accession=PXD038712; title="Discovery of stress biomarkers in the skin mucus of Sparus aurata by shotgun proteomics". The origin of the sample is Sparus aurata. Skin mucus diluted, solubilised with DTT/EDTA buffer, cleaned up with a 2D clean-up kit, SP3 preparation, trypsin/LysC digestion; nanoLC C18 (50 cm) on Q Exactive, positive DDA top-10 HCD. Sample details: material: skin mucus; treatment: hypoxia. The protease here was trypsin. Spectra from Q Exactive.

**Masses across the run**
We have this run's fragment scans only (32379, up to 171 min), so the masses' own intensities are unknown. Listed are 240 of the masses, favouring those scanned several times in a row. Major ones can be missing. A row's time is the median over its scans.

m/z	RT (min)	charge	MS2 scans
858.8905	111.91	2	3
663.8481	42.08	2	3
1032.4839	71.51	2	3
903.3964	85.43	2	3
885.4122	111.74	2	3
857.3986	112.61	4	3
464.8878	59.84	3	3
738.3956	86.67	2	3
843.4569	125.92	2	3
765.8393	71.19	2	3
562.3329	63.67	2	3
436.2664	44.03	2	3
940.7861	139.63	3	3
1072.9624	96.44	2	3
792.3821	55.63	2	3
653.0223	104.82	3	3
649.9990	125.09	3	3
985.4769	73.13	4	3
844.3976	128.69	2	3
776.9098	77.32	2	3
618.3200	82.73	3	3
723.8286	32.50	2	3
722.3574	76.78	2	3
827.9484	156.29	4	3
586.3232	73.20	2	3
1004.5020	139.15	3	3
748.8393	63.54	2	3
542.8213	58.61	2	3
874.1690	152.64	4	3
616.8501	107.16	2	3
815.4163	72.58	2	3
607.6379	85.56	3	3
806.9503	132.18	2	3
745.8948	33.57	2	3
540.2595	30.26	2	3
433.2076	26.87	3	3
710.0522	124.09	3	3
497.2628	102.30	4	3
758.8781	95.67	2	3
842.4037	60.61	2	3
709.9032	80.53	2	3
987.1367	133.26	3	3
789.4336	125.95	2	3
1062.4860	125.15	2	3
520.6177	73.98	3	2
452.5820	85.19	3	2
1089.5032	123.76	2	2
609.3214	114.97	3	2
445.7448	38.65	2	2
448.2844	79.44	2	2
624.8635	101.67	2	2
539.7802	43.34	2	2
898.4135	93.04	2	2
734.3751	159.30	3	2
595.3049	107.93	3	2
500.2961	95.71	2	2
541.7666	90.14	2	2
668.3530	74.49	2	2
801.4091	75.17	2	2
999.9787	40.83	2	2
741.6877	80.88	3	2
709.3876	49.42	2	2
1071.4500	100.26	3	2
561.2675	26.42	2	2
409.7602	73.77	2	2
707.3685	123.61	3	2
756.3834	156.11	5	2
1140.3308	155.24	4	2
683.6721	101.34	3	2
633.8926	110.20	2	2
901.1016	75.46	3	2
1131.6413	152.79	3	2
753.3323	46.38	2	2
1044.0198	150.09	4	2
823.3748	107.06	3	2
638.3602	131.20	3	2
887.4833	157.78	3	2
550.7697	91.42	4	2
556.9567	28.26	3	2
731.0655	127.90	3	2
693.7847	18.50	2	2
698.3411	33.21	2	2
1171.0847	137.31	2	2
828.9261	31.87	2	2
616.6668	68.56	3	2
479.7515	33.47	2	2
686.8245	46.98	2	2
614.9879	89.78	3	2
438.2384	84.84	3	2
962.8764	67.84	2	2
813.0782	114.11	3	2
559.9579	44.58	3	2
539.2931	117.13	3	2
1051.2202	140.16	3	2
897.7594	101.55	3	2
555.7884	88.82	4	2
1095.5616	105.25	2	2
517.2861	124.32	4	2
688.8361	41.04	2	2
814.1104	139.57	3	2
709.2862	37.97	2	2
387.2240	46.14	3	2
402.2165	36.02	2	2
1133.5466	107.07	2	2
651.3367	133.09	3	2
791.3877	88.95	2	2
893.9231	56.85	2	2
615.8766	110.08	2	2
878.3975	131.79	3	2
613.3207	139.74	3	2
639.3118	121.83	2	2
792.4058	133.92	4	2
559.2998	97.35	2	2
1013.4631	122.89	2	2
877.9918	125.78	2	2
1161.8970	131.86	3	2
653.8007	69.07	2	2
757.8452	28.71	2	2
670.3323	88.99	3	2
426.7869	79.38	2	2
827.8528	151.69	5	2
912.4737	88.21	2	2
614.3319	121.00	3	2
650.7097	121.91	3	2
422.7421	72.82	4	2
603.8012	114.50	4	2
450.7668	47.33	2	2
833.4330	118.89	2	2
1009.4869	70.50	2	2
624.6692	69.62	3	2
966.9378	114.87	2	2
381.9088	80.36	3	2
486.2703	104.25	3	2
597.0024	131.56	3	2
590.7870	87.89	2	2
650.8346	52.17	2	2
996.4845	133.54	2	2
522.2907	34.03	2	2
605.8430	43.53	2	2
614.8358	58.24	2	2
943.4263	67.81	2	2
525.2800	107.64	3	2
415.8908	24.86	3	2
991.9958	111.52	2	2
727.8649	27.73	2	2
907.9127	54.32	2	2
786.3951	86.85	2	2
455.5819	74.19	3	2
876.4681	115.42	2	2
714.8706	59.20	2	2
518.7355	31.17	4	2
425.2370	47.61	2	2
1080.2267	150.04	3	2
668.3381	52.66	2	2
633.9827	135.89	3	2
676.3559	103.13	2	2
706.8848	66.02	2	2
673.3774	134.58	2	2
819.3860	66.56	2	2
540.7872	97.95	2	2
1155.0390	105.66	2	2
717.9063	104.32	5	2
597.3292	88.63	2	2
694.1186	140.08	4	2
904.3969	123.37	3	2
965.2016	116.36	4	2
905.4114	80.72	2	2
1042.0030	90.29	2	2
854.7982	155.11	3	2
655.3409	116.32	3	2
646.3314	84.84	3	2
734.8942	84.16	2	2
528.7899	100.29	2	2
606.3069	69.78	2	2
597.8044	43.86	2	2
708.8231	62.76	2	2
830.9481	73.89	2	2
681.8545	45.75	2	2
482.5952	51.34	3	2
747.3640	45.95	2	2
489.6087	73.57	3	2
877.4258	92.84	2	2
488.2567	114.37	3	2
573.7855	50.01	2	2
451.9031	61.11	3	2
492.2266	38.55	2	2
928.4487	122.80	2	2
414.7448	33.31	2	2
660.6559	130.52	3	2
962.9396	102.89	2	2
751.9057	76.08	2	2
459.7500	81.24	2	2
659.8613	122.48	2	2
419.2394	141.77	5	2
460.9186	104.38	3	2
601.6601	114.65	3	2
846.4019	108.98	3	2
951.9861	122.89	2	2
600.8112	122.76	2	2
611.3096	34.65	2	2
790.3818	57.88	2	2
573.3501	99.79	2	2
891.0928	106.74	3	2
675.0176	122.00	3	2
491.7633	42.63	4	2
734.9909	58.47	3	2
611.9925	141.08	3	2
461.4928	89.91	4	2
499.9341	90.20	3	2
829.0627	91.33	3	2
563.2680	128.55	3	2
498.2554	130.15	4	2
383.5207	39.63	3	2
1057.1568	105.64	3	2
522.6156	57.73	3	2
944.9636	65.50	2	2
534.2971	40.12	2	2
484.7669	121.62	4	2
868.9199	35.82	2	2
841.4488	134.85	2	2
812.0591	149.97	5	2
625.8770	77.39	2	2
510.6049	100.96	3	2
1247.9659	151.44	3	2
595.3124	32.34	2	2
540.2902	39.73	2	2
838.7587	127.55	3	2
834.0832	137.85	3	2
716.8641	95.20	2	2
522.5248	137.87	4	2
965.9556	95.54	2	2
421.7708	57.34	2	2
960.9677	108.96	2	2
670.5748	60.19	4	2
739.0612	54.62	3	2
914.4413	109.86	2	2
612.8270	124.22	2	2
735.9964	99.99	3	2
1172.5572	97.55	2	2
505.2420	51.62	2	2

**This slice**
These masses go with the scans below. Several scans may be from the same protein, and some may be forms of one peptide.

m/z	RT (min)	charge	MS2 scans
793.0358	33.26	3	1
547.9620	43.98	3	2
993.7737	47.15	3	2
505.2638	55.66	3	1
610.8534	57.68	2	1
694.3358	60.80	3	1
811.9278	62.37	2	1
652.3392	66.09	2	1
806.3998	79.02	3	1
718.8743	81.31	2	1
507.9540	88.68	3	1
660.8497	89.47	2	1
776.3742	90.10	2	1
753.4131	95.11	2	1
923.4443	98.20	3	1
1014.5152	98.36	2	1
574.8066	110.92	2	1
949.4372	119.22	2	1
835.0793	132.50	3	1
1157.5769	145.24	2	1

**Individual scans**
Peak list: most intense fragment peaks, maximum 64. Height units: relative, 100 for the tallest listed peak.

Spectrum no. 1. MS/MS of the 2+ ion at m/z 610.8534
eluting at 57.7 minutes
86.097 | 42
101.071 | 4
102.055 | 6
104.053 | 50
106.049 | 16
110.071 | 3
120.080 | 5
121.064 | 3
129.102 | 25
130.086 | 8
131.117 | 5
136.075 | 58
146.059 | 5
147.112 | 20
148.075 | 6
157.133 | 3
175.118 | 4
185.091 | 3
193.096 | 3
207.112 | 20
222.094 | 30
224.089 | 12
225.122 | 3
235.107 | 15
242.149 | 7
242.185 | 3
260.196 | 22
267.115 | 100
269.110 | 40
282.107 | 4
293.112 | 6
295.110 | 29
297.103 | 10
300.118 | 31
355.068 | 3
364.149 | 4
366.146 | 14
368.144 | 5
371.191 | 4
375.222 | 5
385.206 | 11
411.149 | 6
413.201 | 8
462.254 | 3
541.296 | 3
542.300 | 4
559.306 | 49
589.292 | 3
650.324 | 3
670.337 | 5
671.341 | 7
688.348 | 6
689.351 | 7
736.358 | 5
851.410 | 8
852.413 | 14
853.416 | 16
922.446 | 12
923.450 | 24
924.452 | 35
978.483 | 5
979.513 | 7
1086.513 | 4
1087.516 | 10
Possible peptides: unidentified

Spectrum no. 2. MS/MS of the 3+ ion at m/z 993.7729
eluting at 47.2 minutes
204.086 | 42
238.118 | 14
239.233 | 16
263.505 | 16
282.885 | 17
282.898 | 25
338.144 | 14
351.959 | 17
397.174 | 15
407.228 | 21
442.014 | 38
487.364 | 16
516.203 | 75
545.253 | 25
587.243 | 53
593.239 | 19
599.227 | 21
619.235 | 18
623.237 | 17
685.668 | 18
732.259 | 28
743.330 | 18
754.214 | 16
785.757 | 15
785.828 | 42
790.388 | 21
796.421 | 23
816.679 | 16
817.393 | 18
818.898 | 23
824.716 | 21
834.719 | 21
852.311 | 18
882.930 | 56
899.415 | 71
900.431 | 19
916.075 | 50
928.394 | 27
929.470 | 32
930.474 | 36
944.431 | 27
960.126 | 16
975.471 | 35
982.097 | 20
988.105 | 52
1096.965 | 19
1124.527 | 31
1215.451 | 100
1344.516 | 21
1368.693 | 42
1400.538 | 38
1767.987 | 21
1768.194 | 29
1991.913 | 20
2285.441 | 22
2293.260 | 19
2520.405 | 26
Possible peptides:
* RDEDAPSKPQPSASLGGAPEAADDHMDTN, 90%
Protein: Ubiquitin carboxyl-terminal hydrolase 4 (usp4, A0A671VQB3)
Fragment assignments: b4 = 516.203, b5 = 587.243, y5-H2O = 599.227, y6 = 732.259, b15^2+ = 790.388, b16^2+ = 818.898, b18^2+ = 882.930, b8 = 899.415, y19^2+ = 928.394, precursor-NH3^3+ = 988.105, b10 = 1124.527, y11 = 1215.451, y14 = 1400.538

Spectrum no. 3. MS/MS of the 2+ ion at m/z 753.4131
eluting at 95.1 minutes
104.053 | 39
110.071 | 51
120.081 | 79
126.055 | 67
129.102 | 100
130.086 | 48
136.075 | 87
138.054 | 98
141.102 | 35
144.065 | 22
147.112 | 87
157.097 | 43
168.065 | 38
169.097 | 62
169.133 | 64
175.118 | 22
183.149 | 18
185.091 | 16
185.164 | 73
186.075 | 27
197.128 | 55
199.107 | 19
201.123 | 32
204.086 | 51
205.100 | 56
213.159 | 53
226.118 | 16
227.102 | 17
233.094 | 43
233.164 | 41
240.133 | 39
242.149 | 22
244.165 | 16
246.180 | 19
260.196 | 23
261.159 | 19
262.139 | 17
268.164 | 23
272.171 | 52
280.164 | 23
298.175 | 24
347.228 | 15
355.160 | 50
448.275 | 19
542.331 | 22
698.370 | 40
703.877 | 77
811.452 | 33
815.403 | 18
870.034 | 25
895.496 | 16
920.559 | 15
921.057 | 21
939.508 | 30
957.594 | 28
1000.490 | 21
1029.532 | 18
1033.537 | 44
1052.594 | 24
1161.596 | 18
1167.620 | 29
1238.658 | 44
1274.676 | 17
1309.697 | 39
Possible peptides:
* VPAADLQLSYTSLK, 99%
Protein: Tubulin-specific chaperone E (tbce, A0A671VGP7)
Fragment assignments: y1-H2O = 129.102, y1-NH3 = 130.086, imm(Y) = 136.075, y1 = 147.112, a2 = 169.133, b2 = 197.128, internal PAA = 240.133, y2 = 260.196, b3 = 268.164, y3 = 347.228, internal PAAD = 355.160, y4 = 448.275, y6 = 698.370, y13^2+ = 703.877, y7 = 811.452, y8 = 939.508, y9 = 1052.594, y10 = 1167.620, y11 = 1238.658, y12 = 1309.697

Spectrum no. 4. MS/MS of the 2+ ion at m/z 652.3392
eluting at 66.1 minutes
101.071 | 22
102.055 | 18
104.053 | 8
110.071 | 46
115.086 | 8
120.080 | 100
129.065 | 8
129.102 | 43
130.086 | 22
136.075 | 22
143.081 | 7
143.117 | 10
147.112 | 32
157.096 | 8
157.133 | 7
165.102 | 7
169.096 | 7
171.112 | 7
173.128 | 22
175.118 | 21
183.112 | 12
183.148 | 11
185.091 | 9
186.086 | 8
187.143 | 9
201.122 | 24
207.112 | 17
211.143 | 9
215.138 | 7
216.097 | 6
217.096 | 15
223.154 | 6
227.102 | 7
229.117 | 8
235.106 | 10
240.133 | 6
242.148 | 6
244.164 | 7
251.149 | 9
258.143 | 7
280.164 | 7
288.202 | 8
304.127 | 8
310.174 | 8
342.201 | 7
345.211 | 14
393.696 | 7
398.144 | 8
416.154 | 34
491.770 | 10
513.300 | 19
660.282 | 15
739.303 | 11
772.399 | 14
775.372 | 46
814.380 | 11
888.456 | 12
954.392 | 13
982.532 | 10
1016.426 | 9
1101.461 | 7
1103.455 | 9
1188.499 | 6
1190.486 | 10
Possible peptides:
* FSSPLMQPAPTK, 99%
Protein: Family with sequence similarity 83 member G (FAM83G, A0A671V3V3)
Fragment assignments: imm(Q) = 101.071, imm(M) = 104.053, imm(F) = 120.080, y1-H2O = 129.102, y1-NH3 = 130.086, y1 = 147.112, a2 = 207.112, b2-H2O = 217.096, b2 = 235.106, b3-H2O = 304.127, y3 = 345.211, y9^2+ = 491.770, y5 = 513.300, y7 = 772.399, y9 = 982.532

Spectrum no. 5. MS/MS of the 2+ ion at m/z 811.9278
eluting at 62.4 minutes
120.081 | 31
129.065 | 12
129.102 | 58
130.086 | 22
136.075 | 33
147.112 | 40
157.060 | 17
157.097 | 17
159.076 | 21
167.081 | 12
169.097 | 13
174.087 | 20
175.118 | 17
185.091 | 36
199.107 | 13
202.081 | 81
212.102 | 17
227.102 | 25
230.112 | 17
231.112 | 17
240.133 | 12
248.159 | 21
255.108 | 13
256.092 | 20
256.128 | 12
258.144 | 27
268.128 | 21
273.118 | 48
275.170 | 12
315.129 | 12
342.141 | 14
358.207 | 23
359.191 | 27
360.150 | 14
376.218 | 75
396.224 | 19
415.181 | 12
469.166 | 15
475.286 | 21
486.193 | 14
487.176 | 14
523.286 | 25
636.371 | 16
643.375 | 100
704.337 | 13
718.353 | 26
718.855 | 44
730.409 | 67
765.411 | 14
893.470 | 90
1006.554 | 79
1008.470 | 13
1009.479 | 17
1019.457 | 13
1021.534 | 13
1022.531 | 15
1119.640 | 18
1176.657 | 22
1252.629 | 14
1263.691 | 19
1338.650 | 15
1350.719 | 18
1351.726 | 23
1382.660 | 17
Possible peptides:
* NSASSGILYSPAVQTK, 90%
Protein: Exocyst complex component 7 (EXOC7, A0A671XPM6)
Fragment assignments: y1-H2O = 129.102, y1-NH3 = 130.086, imm(Y) = 136.075, y1 = 147.112, internal SP-CO = 157.097, internal SA = 159.076, internal SP-H2O = 167.081, internal PA = 169.097, a2 = 174.087, internal SP = 185.091, b2 = 202.081, internal QT-H2O = 212.102, internal QT = 230.112, internal SGI-H2O = 240.133, y2 = 248.159, b3-H2O = 255.108, b3-NH3 = 256.092, internal SPA = 256.128, internal SGI = 258.144, b3 = 273.118, b4-H2O = 342.141, y3-H2O = 358.207, y3-NH3 = 359.191, b4 = 360.150, y3 = 376.218, internal PAVQ = 396.224, y4 = 475.286, b6-H2O = 486.193, b6-NH3 = 487.176, y6 = 643.375, y7 = 730.409, y8 = 893.470, y9 = 1006.554, y10 = 1119.640, y11 = 1176.657, y12 = 1263.691, y13 = 1350.719, y13 isotope = 1351.726
Apparently also in the isolation window: DAPSTEQQELFTQK (2+), giving y2 = 275.170, y4 = 523.286, y5 = 636.371, y6 = 765.411, y8 = 1021.534, y11 = 1338.650

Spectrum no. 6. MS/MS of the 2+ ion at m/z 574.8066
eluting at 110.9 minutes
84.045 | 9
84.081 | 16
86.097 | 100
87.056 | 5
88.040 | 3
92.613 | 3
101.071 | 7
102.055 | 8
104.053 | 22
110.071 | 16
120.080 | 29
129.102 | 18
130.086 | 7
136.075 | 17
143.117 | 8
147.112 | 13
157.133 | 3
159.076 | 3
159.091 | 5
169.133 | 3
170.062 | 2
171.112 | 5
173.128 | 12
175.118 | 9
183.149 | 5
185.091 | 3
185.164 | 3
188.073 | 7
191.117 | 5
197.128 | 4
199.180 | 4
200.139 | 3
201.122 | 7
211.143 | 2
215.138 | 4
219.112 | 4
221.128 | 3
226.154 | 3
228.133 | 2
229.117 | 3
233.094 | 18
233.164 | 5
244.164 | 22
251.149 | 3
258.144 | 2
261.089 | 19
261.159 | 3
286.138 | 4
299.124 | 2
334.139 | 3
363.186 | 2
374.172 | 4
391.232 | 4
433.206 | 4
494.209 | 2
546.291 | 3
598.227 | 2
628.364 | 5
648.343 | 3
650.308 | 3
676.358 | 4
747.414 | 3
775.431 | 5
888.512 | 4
Possible peptides:
* MELFADVVPK, 99%
Protein: Peptidyl-prolyl cis-trans isomerase (PPIH, A0A671TJ79)
Fragment assignments: imm(E-H2O) = 84.045, imm(K-NH3) = 84.081, imm(L/I) = 86.097, imm(D) = 88.040, imm(E) = 102.055, imm(M) = 104.053, imm(F) = 120.080, y1-H2O = 129.102, y1-NH3 = 130.086, y1 = 147.112, internal VP-CO = 169.133, internal FA-CO = 191.117, internal VP = 197.128, internal FA = 219.112, y2-H2O = 226.154, a2 = 233.094, internal LF-CO = 233.164, y2 = 244.164, b2 = 261.089, internal LF = 261.159, internal ADV = 286.138, internal FAD = 334.139, b3 = 374.172, internal FADV = 433.206, y6 = 628.364, y7 = 775.431, y8 = 888.512

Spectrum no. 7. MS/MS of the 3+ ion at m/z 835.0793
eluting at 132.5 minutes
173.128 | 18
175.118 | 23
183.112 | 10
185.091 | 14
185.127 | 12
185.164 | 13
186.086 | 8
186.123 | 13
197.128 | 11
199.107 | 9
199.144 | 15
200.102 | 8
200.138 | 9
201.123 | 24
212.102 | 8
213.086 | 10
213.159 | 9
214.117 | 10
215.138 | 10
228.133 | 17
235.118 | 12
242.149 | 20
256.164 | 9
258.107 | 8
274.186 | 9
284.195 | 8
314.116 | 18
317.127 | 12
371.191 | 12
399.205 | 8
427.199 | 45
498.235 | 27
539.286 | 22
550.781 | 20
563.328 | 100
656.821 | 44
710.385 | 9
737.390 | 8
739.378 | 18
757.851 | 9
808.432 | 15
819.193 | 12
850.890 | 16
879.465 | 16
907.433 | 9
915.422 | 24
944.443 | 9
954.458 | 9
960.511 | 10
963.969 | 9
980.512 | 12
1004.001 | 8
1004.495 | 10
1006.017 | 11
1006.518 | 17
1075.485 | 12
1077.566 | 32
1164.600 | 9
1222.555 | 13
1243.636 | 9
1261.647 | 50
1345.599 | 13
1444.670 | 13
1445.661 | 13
Possible peptides:
* C[+39.9949]AVLAAQTTGQGTPSPTAANTFISR, 40%
Protein: Ankyrin repeat and FYVE domain containing 1 (ANKFY1, A0A671U098), if the peptide is right
Fragment assignments: y1 = 175.118, internal LAA = 256.164, internal AVL = 284.195, b3 = 314.116, a4 = 399.205, b4 = 427.199, b5 = 498.235, y10^2+ = 539.286, y6 = 737.390, y7 = 808.432, y8 = 879.465, y9 = 980.512, y10 = 1077.566, y11 = 1164.600, y12-H2O = 1243.636, y12 = 1261.647

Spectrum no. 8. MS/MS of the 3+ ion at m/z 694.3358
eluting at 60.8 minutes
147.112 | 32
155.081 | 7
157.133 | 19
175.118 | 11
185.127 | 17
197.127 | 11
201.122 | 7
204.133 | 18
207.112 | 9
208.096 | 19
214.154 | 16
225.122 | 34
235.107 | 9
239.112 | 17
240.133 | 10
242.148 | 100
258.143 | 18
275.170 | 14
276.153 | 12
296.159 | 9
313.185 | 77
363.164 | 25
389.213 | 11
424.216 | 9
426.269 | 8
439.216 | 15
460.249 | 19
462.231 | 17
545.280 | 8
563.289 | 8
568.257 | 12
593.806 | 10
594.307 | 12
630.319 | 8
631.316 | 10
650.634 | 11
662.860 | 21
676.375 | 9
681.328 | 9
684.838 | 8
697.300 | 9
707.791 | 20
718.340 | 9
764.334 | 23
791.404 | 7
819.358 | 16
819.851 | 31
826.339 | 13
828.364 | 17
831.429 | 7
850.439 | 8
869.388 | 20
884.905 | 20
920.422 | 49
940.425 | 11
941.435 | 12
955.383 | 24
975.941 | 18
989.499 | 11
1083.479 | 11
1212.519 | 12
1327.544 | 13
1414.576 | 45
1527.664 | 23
Possible peptides:
* LQALQISDEKEEEEYEK, 99%
Protein: Carnitine deficiency-associated gene expressed in ventricle 3 (CDV3, A0A671XH40)
Fragment assignments: y1 = 147.112, internal AL-CO = 157.133, internal AL = 185.127, internal IS = 201.122, a2 = 214.154, b2-NH3 = 225.122, b2 = 242.148, y2-H2O = 258.143, y2 = 276.153, b3-NH3 = 296.159, b3 = 313.185, b4 = 426.269, y3 = 439.216, y4 = 568.257, y5 = 697.300, y11^2+ = 707.791, y12^2+ = 764.334, y13-H2O^2+ = 819.358, y13-NH3^2+ = 819.851, y6 = 826.339, y13^2+ = 828.364, y14^2+ = 884.905, y15^2+ = 920.422, y7 = 955.383, y16-NH3^2+ = 975.941, y8 = 1083.479, y9 = 1212.519, y10 = 1327.544, y11 = 1414.576, y12 = 1527.664

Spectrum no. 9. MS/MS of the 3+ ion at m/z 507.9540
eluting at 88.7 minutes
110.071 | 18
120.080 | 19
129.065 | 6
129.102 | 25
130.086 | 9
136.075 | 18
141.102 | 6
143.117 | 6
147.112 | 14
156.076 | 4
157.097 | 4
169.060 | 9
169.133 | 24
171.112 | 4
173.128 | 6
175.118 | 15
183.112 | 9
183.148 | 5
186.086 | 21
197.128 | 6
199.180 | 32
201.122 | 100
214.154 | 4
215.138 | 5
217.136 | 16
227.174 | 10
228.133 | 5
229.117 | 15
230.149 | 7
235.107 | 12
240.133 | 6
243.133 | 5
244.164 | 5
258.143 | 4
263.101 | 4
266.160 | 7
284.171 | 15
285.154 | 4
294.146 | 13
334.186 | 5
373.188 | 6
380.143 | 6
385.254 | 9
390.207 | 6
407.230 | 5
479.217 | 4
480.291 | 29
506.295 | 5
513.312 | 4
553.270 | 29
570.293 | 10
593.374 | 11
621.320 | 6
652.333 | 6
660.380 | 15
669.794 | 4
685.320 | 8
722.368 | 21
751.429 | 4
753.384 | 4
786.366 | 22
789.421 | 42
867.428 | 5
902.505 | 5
Possible peptides:
* LMQLENSIIPVHK, 90%
Protein: Exocyst complex component 7 (EXOC7, A0A671XPM6)
Fragment assignments: imm(H) = 110.071, y1-H2O = 129.102, y1-NH3 = 130.086, y1 = 147.112, a2 = 217.136, y2-H2O = 266.160, y2 = 284.171, b3 = 373.188, y4 = 480.291, y5 = 593.374
Apparently also in the isolation window: LIEFQPLR (2+), giving y1 = 175.118, b2 = 227.174, y3 = 385.254, y4 = 513.312, y5 = 660.380, y6 = 789.421, y7 = 902.505

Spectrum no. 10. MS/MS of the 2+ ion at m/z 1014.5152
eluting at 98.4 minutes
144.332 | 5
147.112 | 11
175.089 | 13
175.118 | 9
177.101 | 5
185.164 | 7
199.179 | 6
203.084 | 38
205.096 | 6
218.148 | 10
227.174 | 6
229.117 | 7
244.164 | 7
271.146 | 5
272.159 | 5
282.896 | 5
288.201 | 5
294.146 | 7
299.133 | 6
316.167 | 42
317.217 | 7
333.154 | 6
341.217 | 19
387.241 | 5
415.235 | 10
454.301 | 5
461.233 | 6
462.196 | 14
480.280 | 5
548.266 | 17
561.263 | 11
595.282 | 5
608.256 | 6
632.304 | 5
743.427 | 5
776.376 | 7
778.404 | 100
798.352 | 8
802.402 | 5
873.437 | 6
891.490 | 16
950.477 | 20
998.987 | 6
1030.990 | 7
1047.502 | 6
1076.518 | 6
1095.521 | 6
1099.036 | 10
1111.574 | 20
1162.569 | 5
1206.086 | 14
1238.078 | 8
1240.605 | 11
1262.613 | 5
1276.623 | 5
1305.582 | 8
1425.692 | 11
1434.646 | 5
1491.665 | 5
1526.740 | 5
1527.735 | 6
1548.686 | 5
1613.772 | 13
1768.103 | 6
Possible peptides:
* AMLVSTGQEGYIPSNYVAK, 90%
Protein: Tyrosine-protein kinase (HCK, A0A671V2Q6)
Fragment assignments: y1 = 147.112, a2 = 175.089, b2 = 203.084, y2 = 218.148, internal PSN = 299.133, b3 = 316.167, y3 = 317.217, a4 = 387.241, b4 = 415.235, internal PSNY = 462.196, y4 = 480.280, internal PSNYV = 561.263, internal PSNYVA = 632.304, y7 = 778.404, y8 = 891.490, y10 = 1111.574, y11 = 1240.605, y13 = 1425.692, y14 = 1526.740, y14 isotope = 1527.735, y15 = 1613.772

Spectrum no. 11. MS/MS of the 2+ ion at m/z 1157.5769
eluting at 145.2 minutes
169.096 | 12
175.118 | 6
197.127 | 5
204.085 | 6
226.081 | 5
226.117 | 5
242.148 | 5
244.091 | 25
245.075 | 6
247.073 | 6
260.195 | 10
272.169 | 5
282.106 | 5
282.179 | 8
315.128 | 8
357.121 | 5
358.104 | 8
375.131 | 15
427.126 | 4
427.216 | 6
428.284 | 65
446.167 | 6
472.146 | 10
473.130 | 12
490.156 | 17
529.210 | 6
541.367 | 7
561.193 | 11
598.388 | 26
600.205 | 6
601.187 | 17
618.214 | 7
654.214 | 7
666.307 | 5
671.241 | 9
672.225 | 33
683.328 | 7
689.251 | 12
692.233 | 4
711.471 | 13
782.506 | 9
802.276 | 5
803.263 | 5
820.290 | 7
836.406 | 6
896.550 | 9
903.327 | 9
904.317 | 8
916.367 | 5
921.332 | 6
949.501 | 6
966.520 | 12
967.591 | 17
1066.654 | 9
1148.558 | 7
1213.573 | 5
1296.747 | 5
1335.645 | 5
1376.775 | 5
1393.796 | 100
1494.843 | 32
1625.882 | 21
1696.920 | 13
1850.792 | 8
Possible peptides:
* QDMDQAMTPTEVANALGLPALK, 99%
Protein: ADP-ribosylation factor-like protein 1 (ARL1, A0A671YNU4)
Fragment assignments: internal PA = 169.096, b2-H2O = 226.081, internal ALG = 242.148, b2 = 244.091, internal DM = 247.073, y2 = 260.195, internal LPA = 282.179, internal DQA = 315.128, b3-H2O = 357.121, b3-NH3 = 358.104, b3 = 375.131, internal PTEV = 427.216, y4 = 428.284, internal MDQA = 446.167, b4-H2O = 472.146, b4-NH3 = 473.130, b4 = 490.156, y5 = 541.367, y6 = 598.388, b5-H2O = 600.205, b5-NH3 = 601.187, b5 = 618.214, b6-H2O = 671.241, b6-NH3 = 672.225, b6 = 689.251, y7 = 711.471, y8 = 782.506, b7-H2O = 802.276, b7-NH3 = 803.263, b7 = 820.290, y9 = 896.550, b8-H2O = 903.327, b8-NH3 = 904.317, b8 = 921.332, y10 = 967.591, y11 = 1066.654, precursor-H2O^2+ = 1148.558, y13 = 1296.747, y14-NH3 = 1376.775, y14 = 1393.796, y15 = 1494.843, y16 = 1625.882, y17 = 1696.920

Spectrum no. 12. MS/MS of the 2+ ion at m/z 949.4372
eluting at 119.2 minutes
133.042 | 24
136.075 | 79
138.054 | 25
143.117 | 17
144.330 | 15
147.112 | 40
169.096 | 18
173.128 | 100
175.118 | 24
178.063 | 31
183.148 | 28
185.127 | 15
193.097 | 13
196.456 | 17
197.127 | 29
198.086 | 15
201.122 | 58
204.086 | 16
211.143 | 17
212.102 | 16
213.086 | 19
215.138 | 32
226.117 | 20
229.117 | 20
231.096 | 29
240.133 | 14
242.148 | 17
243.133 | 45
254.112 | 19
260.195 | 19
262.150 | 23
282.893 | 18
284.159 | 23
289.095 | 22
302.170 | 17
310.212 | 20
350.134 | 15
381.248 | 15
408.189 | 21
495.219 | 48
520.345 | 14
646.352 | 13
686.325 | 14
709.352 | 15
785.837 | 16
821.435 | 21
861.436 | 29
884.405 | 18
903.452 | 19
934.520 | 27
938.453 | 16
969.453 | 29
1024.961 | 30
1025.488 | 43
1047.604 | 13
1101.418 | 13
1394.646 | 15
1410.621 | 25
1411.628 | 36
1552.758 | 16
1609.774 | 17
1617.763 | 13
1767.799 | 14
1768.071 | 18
Possible peptides:
* C[+57.0215]QGC[+57.0215]DETIIEGDFIIK, 90%
Protein: Inter-alpha-trypsin inhibitor heavy chain H3 (ITIH3, A0A671VC43)
Fragment assignments: a1 = 133.042, y1 = 147.112, y2 = 260.195, b2 = 289.095, y4 = 520.345, y7 = 821.435, y8 = 934.520, y9 = 1047.604, y13 = 1552.758, y14 = 1609.774

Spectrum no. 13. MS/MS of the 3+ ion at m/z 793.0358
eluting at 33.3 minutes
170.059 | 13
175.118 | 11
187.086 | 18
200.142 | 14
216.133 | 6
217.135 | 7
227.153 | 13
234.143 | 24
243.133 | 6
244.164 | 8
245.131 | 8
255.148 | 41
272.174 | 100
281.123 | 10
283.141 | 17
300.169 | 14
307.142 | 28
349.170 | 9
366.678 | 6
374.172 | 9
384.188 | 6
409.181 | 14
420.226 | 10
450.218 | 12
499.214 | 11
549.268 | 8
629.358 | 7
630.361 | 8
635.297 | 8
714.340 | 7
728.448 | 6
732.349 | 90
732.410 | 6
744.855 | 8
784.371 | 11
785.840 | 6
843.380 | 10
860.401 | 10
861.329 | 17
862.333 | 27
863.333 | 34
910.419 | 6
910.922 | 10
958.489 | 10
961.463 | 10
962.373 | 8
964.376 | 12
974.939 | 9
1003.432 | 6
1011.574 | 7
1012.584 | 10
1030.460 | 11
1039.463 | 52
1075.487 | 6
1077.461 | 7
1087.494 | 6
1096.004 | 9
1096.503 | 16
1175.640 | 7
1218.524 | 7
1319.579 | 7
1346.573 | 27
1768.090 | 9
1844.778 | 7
Possible peptides:
* WIEETTERQENTQPGQTDSK, 99%
Protein: Microtubule actin crosslinking factor 1 (MACF1, A0A671XCI9)
Fragment assignments: y2-H2O = 216.133, y2 = 234.143, internal IE = 243.133, a2 = 272.174, internal QPG = 283.141, b2 = 300.169, y3 = 349.170, y7^2+ = 366.678, internal TQPG = 384.188, y4 = 450.218, internal PGQTD = 499.214, y6 = 635.297, y7-H2O = 714.340, y7 = 732.349, y13^2+ = 744.855, y8-NH3 = 843.380, y8 = 860.401, y16^2+ = 910.419, y16^2+ isotope = 910.922, y17^2+ = 974.939, y18-H2O^2+ = 1030.460, y18^2+ = 1039.463, y10 = 1075.487, y19-NH3^2+ = 1087.494, y19^2+ = 1096.004, y19^2+ isotope = 1096.503

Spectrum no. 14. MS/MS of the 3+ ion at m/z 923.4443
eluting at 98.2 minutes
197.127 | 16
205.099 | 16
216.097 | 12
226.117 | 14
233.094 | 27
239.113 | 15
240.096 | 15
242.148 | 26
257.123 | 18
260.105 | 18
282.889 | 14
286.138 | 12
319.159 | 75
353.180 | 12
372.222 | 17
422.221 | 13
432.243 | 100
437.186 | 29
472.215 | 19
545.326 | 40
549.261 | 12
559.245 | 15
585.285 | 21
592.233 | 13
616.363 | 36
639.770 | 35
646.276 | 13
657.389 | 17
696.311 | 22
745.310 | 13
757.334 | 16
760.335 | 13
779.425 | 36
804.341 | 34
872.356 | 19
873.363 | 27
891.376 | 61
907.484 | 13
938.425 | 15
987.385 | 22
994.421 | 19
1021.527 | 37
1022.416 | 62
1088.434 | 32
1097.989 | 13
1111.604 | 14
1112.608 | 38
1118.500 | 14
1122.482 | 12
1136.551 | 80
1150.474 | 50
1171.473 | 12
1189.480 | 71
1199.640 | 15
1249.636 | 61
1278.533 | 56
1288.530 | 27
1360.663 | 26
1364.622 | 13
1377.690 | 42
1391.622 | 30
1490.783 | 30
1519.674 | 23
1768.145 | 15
Possible peptides:
* GREESSGTSMQQLQLDNQYAILGDK, 99%
Protein: Carnitine deficiency-associated gene expressed in ventricle 3 (CDV3, A0A671XH40)
Fragment assignments: internal QL = 242.148, internal QQ = 257.123, internal MQ = 260.105, internal LGD = 286.138, y3 = 319.159, y4 = 432.243, b9-H2O^2+ = 437.186, b4 = 472.215, y5 = 545.326, b5 = 559.245, y6 = 616.363, b12^2+ = 639.770, b6 = 646.276, b13^2+ = 696.311, b14^2+ = 760.335, y7 = 779.425, b8 = 804.341, b9-H2O = 873.363, b9 = 891.376, y8 = 907.484, a10 = 994.421, y9 = 1021.527, b10 = 1022.416, a11 = 1122.482, y10 = 1136.551, b11 = 1150.474, y11 = 1249.636, b12 = 1278.533, y12-NH3 = 1360.663, y12 = 1377.690, b13 = 1391.622, y13 = 1490.783, b14 = 1519.674

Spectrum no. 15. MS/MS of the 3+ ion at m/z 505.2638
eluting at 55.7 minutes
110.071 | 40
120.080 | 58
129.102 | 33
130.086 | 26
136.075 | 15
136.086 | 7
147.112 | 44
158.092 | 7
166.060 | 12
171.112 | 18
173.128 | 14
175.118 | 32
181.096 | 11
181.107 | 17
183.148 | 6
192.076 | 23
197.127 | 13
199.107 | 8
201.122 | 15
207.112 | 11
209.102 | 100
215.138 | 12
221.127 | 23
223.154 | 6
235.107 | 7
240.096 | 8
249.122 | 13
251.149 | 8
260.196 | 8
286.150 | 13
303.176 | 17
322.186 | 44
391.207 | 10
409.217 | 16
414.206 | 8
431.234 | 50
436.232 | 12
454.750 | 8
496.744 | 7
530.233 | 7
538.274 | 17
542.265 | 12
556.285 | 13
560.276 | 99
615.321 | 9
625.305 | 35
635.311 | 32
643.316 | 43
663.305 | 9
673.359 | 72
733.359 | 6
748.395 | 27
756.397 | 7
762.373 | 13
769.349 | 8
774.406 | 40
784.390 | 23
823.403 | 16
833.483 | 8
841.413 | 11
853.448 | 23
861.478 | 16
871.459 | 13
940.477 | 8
Possible peptides:
* AHISFSPTLEQQR, 99%
Protein: Inter-alpha-trypsin inhibitor heavy chain H3 (ITIH3, A0A671VC43)
Fragment assignments: imm(H) = 110.071, imm(F) = 120.080, y1-NH3 = 158.092, internal PT-CO = 171.112, internal IS-CO = 173.128, y1 = 175.118, internal PT-H2O = 181.096, a2 = 181.107, internal TL-H2O = 197.127, internal PT = 199.107, internal IS = 201.122, internal SF-CO = 207.112, b2 = 209.102, internal TL = 215.138, internal HI-CO = 223.154, internal SF = 235.107, internal HI = 251.149, y2-NH3 = 286.150, y2 = 303.176, b3 = 322.186, b4-H2O = 391.207, b4 = 409.217, y3-NH3 = 414.206, y3 = 431.234, y7^2+ = 436.232, b5-H2O = 538.274, y4-H2O = 542.265, b5 = 556.285, y4 = 560.276, a6 = 615.321, b6-H2O = 625.305, b6 = 643.316, y5 = 673.359, y6-H2O = 756.397, y6 = 774.406, b8-H2O = 823.403, b8 = 841.413, y7-H2O = 853.448, y7 = 871.459, y8-H2O = 940.477

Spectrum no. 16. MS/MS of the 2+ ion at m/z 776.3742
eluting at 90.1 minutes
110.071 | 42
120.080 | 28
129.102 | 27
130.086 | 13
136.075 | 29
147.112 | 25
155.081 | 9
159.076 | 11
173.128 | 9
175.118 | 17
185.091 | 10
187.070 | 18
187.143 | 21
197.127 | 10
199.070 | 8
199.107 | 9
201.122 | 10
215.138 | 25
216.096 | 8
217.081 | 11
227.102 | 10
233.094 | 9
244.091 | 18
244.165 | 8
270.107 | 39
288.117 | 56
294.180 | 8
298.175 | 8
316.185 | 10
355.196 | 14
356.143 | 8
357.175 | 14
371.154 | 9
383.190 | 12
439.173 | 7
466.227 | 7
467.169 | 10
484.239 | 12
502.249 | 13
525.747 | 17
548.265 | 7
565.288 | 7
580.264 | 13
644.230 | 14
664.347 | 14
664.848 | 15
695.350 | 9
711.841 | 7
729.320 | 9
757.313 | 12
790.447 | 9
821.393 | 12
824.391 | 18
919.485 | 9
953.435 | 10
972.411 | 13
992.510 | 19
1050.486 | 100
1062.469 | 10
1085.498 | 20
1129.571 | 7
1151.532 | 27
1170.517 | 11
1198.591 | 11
Possible peptides:
* ADTLTPEEC[+57.0215]QLFK, 99%
Protein: Septin (LOC115586257, A0A671WH03)
Fragment assignments: imm(F) = 120.080, y1-H2O = 129.102, y1-NH3 = 130.086, y1 = 147.112, a2 = 159.076, b2 = 187.070, internal TL-CO = 187.143, internal TL-H2O = 197.127, internal DT-H2O = 199.070, internal TP = 199.107, internal TL = 215.138, internal DT = 217.081, internal PE = 227.102, b3-H2O = 270.107, b3 = 288.117, y2 = 294.180, internal TLT-H2O = 298.175, internal TLT = 316.185, internal PEE = 356.143, b4-H2O = 383.190, b5-H2O = 484.239, b5 = 502.249, y8^2+ = 525.747, internal PEEC[+57.0215]Q = 644.230, y5 = 695.350, internal PEEC[+57.0215]QL = 757.313, y6 = 824.391, y7 = 953.435, y8 = 1050.486, y9 = 1151.532

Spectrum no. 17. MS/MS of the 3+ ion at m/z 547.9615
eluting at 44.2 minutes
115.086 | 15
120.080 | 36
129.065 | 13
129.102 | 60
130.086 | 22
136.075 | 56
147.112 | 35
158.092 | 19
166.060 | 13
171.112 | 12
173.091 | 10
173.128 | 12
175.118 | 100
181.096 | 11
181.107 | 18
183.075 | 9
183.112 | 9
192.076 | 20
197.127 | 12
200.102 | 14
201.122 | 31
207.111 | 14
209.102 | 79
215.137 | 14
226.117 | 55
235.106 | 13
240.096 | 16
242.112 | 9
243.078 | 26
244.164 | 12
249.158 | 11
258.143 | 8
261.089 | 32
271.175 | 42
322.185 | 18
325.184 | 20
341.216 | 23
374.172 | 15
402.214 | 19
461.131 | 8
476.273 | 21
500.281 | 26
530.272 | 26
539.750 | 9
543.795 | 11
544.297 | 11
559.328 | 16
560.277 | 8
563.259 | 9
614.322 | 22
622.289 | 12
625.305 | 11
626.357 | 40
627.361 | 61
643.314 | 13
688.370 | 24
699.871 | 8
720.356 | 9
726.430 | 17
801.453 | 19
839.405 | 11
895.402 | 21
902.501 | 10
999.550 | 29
Compared with scan 15, the neutral mass is about 128.09 Da heavier. Recurring here: that scan's b2, b3 and b6. Moved by the same mass: scan 15's y3 to 559.328 (y4 here), y4 to 688.370 (y5 here), y5 to 801.453 (y6 here), y6 to 902.501 (y7 here), y7 to 999.550 (y8 here).
Possible peptides:
* AHISFSPTLEQQRK, 99%
Protein: Inter-alpha-trypsin inhibitor heavy chain H3 (ITIH3, A0A671VC43)
Fragment assignments: imm(F) = 120.080, y1-H2O = 129.102, y1-NH3 = 130.086, y1 = 147.112, a2 = 181.107, b2 = 209.102, b3 = 322.185, y8^2+ = 500.281, y9^2+ = 543.795, y9^2+ isotope = 544.297, y4 = 559.328, b6-H2O = 625.305, b6 = 643.314, y5 = 688.370, y6 = 801.453, y7 = 902.501, y8 = 999.550

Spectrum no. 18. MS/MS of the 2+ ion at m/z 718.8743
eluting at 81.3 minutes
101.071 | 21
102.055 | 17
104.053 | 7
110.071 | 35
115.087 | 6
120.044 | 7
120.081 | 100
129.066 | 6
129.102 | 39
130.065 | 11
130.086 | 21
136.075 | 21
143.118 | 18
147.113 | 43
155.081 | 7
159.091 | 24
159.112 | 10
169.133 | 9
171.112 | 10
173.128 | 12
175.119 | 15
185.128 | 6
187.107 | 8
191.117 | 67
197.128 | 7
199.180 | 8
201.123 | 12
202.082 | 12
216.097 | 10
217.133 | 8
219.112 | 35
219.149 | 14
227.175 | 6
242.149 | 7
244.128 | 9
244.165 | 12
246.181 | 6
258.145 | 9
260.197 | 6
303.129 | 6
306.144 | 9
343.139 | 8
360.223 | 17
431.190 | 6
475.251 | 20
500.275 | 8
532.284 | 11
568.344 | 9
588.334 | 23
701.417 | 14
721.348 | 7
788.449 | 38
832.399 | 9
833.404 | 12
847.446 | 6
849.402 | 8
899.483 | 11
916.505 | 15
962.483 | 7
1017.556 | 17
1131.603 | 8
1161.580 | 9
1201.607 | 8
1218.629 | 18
Possible peptides:
* AFSNTQSLLDNVK, 99%
Protein: Microtubule actin crosslinking factor 1 (MACF1, A0A671XCI9)
Fragment assignments: imm(Q) = 101.071, imm(F) = 120.081, y1-H2O = 129.102, y1-NH3 = 130.086, y1 = 147.113, internal SL-CO = 173.128, a2 = 191.117, internal LL-CO = 199.180, internal SL = 201.123, internal SN = 202.082, internal NT = 216.097, b2 = 219.112, internal LL = 227.175, y2 = 246.181, internal SNT = 303.129, b3 = 306.144, y3 = 360.223, internal SNTQ = 431.190, y4 = 475.251, y9-H2O^2+ = 500.275, y5 = 588.334, y6 = 701.417, y7 = 788.449, b8 = 849.402, y8-NH3 = 899.483, y8 = 916.505, y9 = 1017.556, y10 = 1131.603, y11-NH3 = 1201.607, y11 = 1218.629

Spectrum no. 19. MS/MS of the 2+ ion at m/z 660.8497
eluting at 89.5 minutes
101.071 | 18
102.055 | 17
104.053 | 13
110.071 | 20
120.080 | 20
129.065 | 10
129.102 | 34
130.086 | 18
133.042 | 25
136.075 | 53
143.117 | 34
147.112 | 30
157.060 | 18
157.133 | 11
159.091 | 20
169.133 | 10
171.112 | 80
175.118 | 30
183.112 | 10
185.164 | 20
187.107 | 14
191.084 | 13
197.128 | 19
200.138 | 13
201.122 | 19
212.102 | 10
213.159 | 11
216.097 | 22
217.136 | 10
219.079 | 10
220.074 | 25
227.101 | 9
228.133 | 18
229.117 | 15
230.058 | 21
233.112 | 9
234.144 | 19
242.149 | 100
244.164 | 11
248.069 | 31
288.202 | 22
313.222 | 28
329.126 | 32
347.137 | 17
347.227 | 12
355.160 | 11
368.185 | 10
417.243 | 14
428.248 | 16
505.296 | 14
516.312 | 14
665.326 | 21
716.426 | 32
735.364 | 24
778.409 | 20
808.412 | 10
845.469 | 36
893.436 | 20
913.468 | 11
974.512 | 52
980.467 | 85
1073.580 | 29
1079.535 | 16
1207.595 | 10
Possible peptides:
* LGAVSDLC[+57.0215]SALSK, 90%
Protein: Ubiquitin carboxyl-terminal hydrolase 4 (usp4, A0A671VQB3)
Fragment assignments: y1-H2O = 129.102, y1-NH3 = 130.086, imm(C(cam)) = 133.042, a2 = 143.117, y1 = 147.112, b2 = 171.112, internal GAV = 228.133, y2 = 234.144, b3 = 242.149, y3 = 347.227, b5 = 428.248, y5 = 505.296, y6 = 665.326, y7 = 778.409, y8 = 893.436, y9 = 980.467, y10 = 1079.535, y12 = 1207.595

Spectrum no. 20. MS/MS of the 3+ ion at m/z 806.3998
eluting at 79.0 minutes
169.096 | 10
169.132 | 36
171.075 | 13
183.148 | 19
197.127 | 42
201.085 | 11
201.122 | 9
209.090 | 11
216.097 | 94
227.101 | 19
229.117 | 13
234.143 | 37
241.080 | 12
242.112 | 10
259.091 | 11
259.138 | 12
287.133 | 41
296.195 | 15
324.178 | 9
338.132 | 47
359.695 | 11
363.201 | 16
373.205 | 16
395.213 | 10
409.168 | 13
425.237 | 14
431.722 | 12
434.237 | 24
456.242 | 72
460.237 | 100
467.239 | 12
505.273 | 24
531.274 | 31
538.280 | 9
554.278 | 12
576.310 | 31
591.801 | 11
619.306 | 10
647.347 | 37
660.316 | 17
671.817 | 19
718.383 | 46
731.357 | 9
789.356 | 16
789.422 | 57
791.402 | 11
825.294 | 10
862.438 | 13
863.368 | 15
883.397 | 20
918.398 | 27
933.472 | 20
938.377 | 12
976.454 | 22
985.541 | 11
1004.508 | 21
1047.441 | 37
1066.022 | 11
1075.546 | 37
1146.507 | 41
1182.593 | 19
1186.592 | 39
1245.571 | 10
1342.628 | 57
Possible peptides:
* SGAAPPPAAAAAAAPVVEEEEAPESK, 99%
Protein: Carnitine deficiency-associated gene expressed in ventricle 3 (CDV3, A0A671XH40)
Fragment assignments: internal AP = 169.096, internal PV-CO = 169.132, internal PV = 197.127, internal EA = 201.085, internal VE-CO = 201.122, internal PE-H2O = 209.090, b3 = 216.097, internal PE = 227.101, internal VE = 229.117, y2 = 234.143, internal EE-H2O = 241.080, internal EE = 259.091, a4 = 259.138, b4 = 287.133, internal PVV = 296.195, internal APPP = 363.201, internal PVVE = 425.237, internal PPPAA = 434.237, y4 = 460.237, internal PPPAAA = 505.273, y5 = 531.274, internal PVVEE = 554.278, y6 = 660.316, y12^2+ = 671.817, y7 = 789.356, b10 = 791.402, b11 = 862.438, y8 = 918.398, b12 = 933.472, b13 = 1004.508, y9 = 1047.441, y22^2+ = 1066.022, b14 = 1075.546, y10 = 1146.507, y11 = 1245.571, y12 = 1342.628

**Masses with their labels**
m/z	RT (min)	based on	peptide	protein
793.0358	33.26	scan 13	WIEETTERQENTQPGQTDSK	MACF1
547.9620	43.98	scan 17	AHISFSPTLEQQRK	ITIH3
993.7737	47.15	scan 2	RDEDAPSKPQPSASLGGAPEAADDHMDTN	usp4
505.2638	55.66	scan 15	AHISFSPTLEQQR	ITIH3
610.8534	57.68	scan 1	unknown	-
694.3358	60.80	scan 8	LQALQISDEKEEEEYEK	CDV3
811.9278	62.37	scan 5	NSASSGILYSPAVQTK	EXOC7
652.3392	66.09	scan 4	FSSPLMQPAPTK	FAM83G
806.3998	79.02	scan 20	SGAAPPPAAAAAAAPVVEEEEAPESK	CDV3
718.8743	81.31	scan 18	AFSNTQSLLDNVK	MACF1
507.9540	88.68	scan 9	LMQLENSIIPVHK	EXOC7
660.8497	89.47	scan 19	LGAVSDLC[+57.0215]SALSK	usp4
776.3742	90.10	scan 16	ADTLTPEEC[+57.0215]QLFK	Septin (A0A671WH03)
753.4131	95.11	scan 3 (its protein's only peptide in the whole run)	VPAADLQLSYTSLK	tbce (rests on one peptide)
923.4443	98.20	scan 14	GREESSGTSMQQLQLDNQYAILGDK	CDV3
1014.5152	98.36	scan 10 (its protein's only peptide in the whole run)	AMLVSTGQEGYIPSNYVAK	HCK (rests on one peptide)
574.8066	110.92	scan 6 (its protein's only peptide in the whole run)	MELFADVVPK	PPIH (rests on one peptide)
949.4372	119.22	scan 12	C[+57.0215]QGC[+57.0215]DETIIEGDFIIK	ITIH3
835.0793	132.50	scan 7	C[+39.9949]AVLAAQTTGQGTPSPTAANTFISR (only a guess)	ANKFY1, if the peptide is right
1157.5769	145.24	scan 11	QDMDQAMTPTEVANALGLPALK	ARL1

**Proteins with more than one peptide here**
- Scans 2 and 19: 2 peptides of Ubiquitin carboxyl-terminal hydrolase 4 (usp4, A0A671VQB3). These scans cover residues 531-543 and 988-1016 of its 1016 residues.
- Scans 5 and 9: 2 peptides of Exocyst complex component 7 (EXOC7, A0A671XPM6). These scans cover residues 53-65 and 241-256 of its 715 residues.
- Scans 8, 14 and 20: 3 peptides of Carnitine deficiency-associated gene expressed in ventricle 3 (CDV3, A0A671XH40). These scans cover residues 82-98, 122-147 and 210-234 of its 234 residues.
- Scans 12, 15 and 17: 3 peptides of Inter-alpha-trypsin inhibitor heavy chain H3 (ITIH3, A0A671VC43). These scans cover residues 235-264 of its 886 residues.
- Scans 13 and 18: 2 peptides of Microtubule actin crosslinking factor 1 (MACF1, A0A671XCI9). These scans cover residues 1299-1318 and 2502-2514 of its 5711 residues.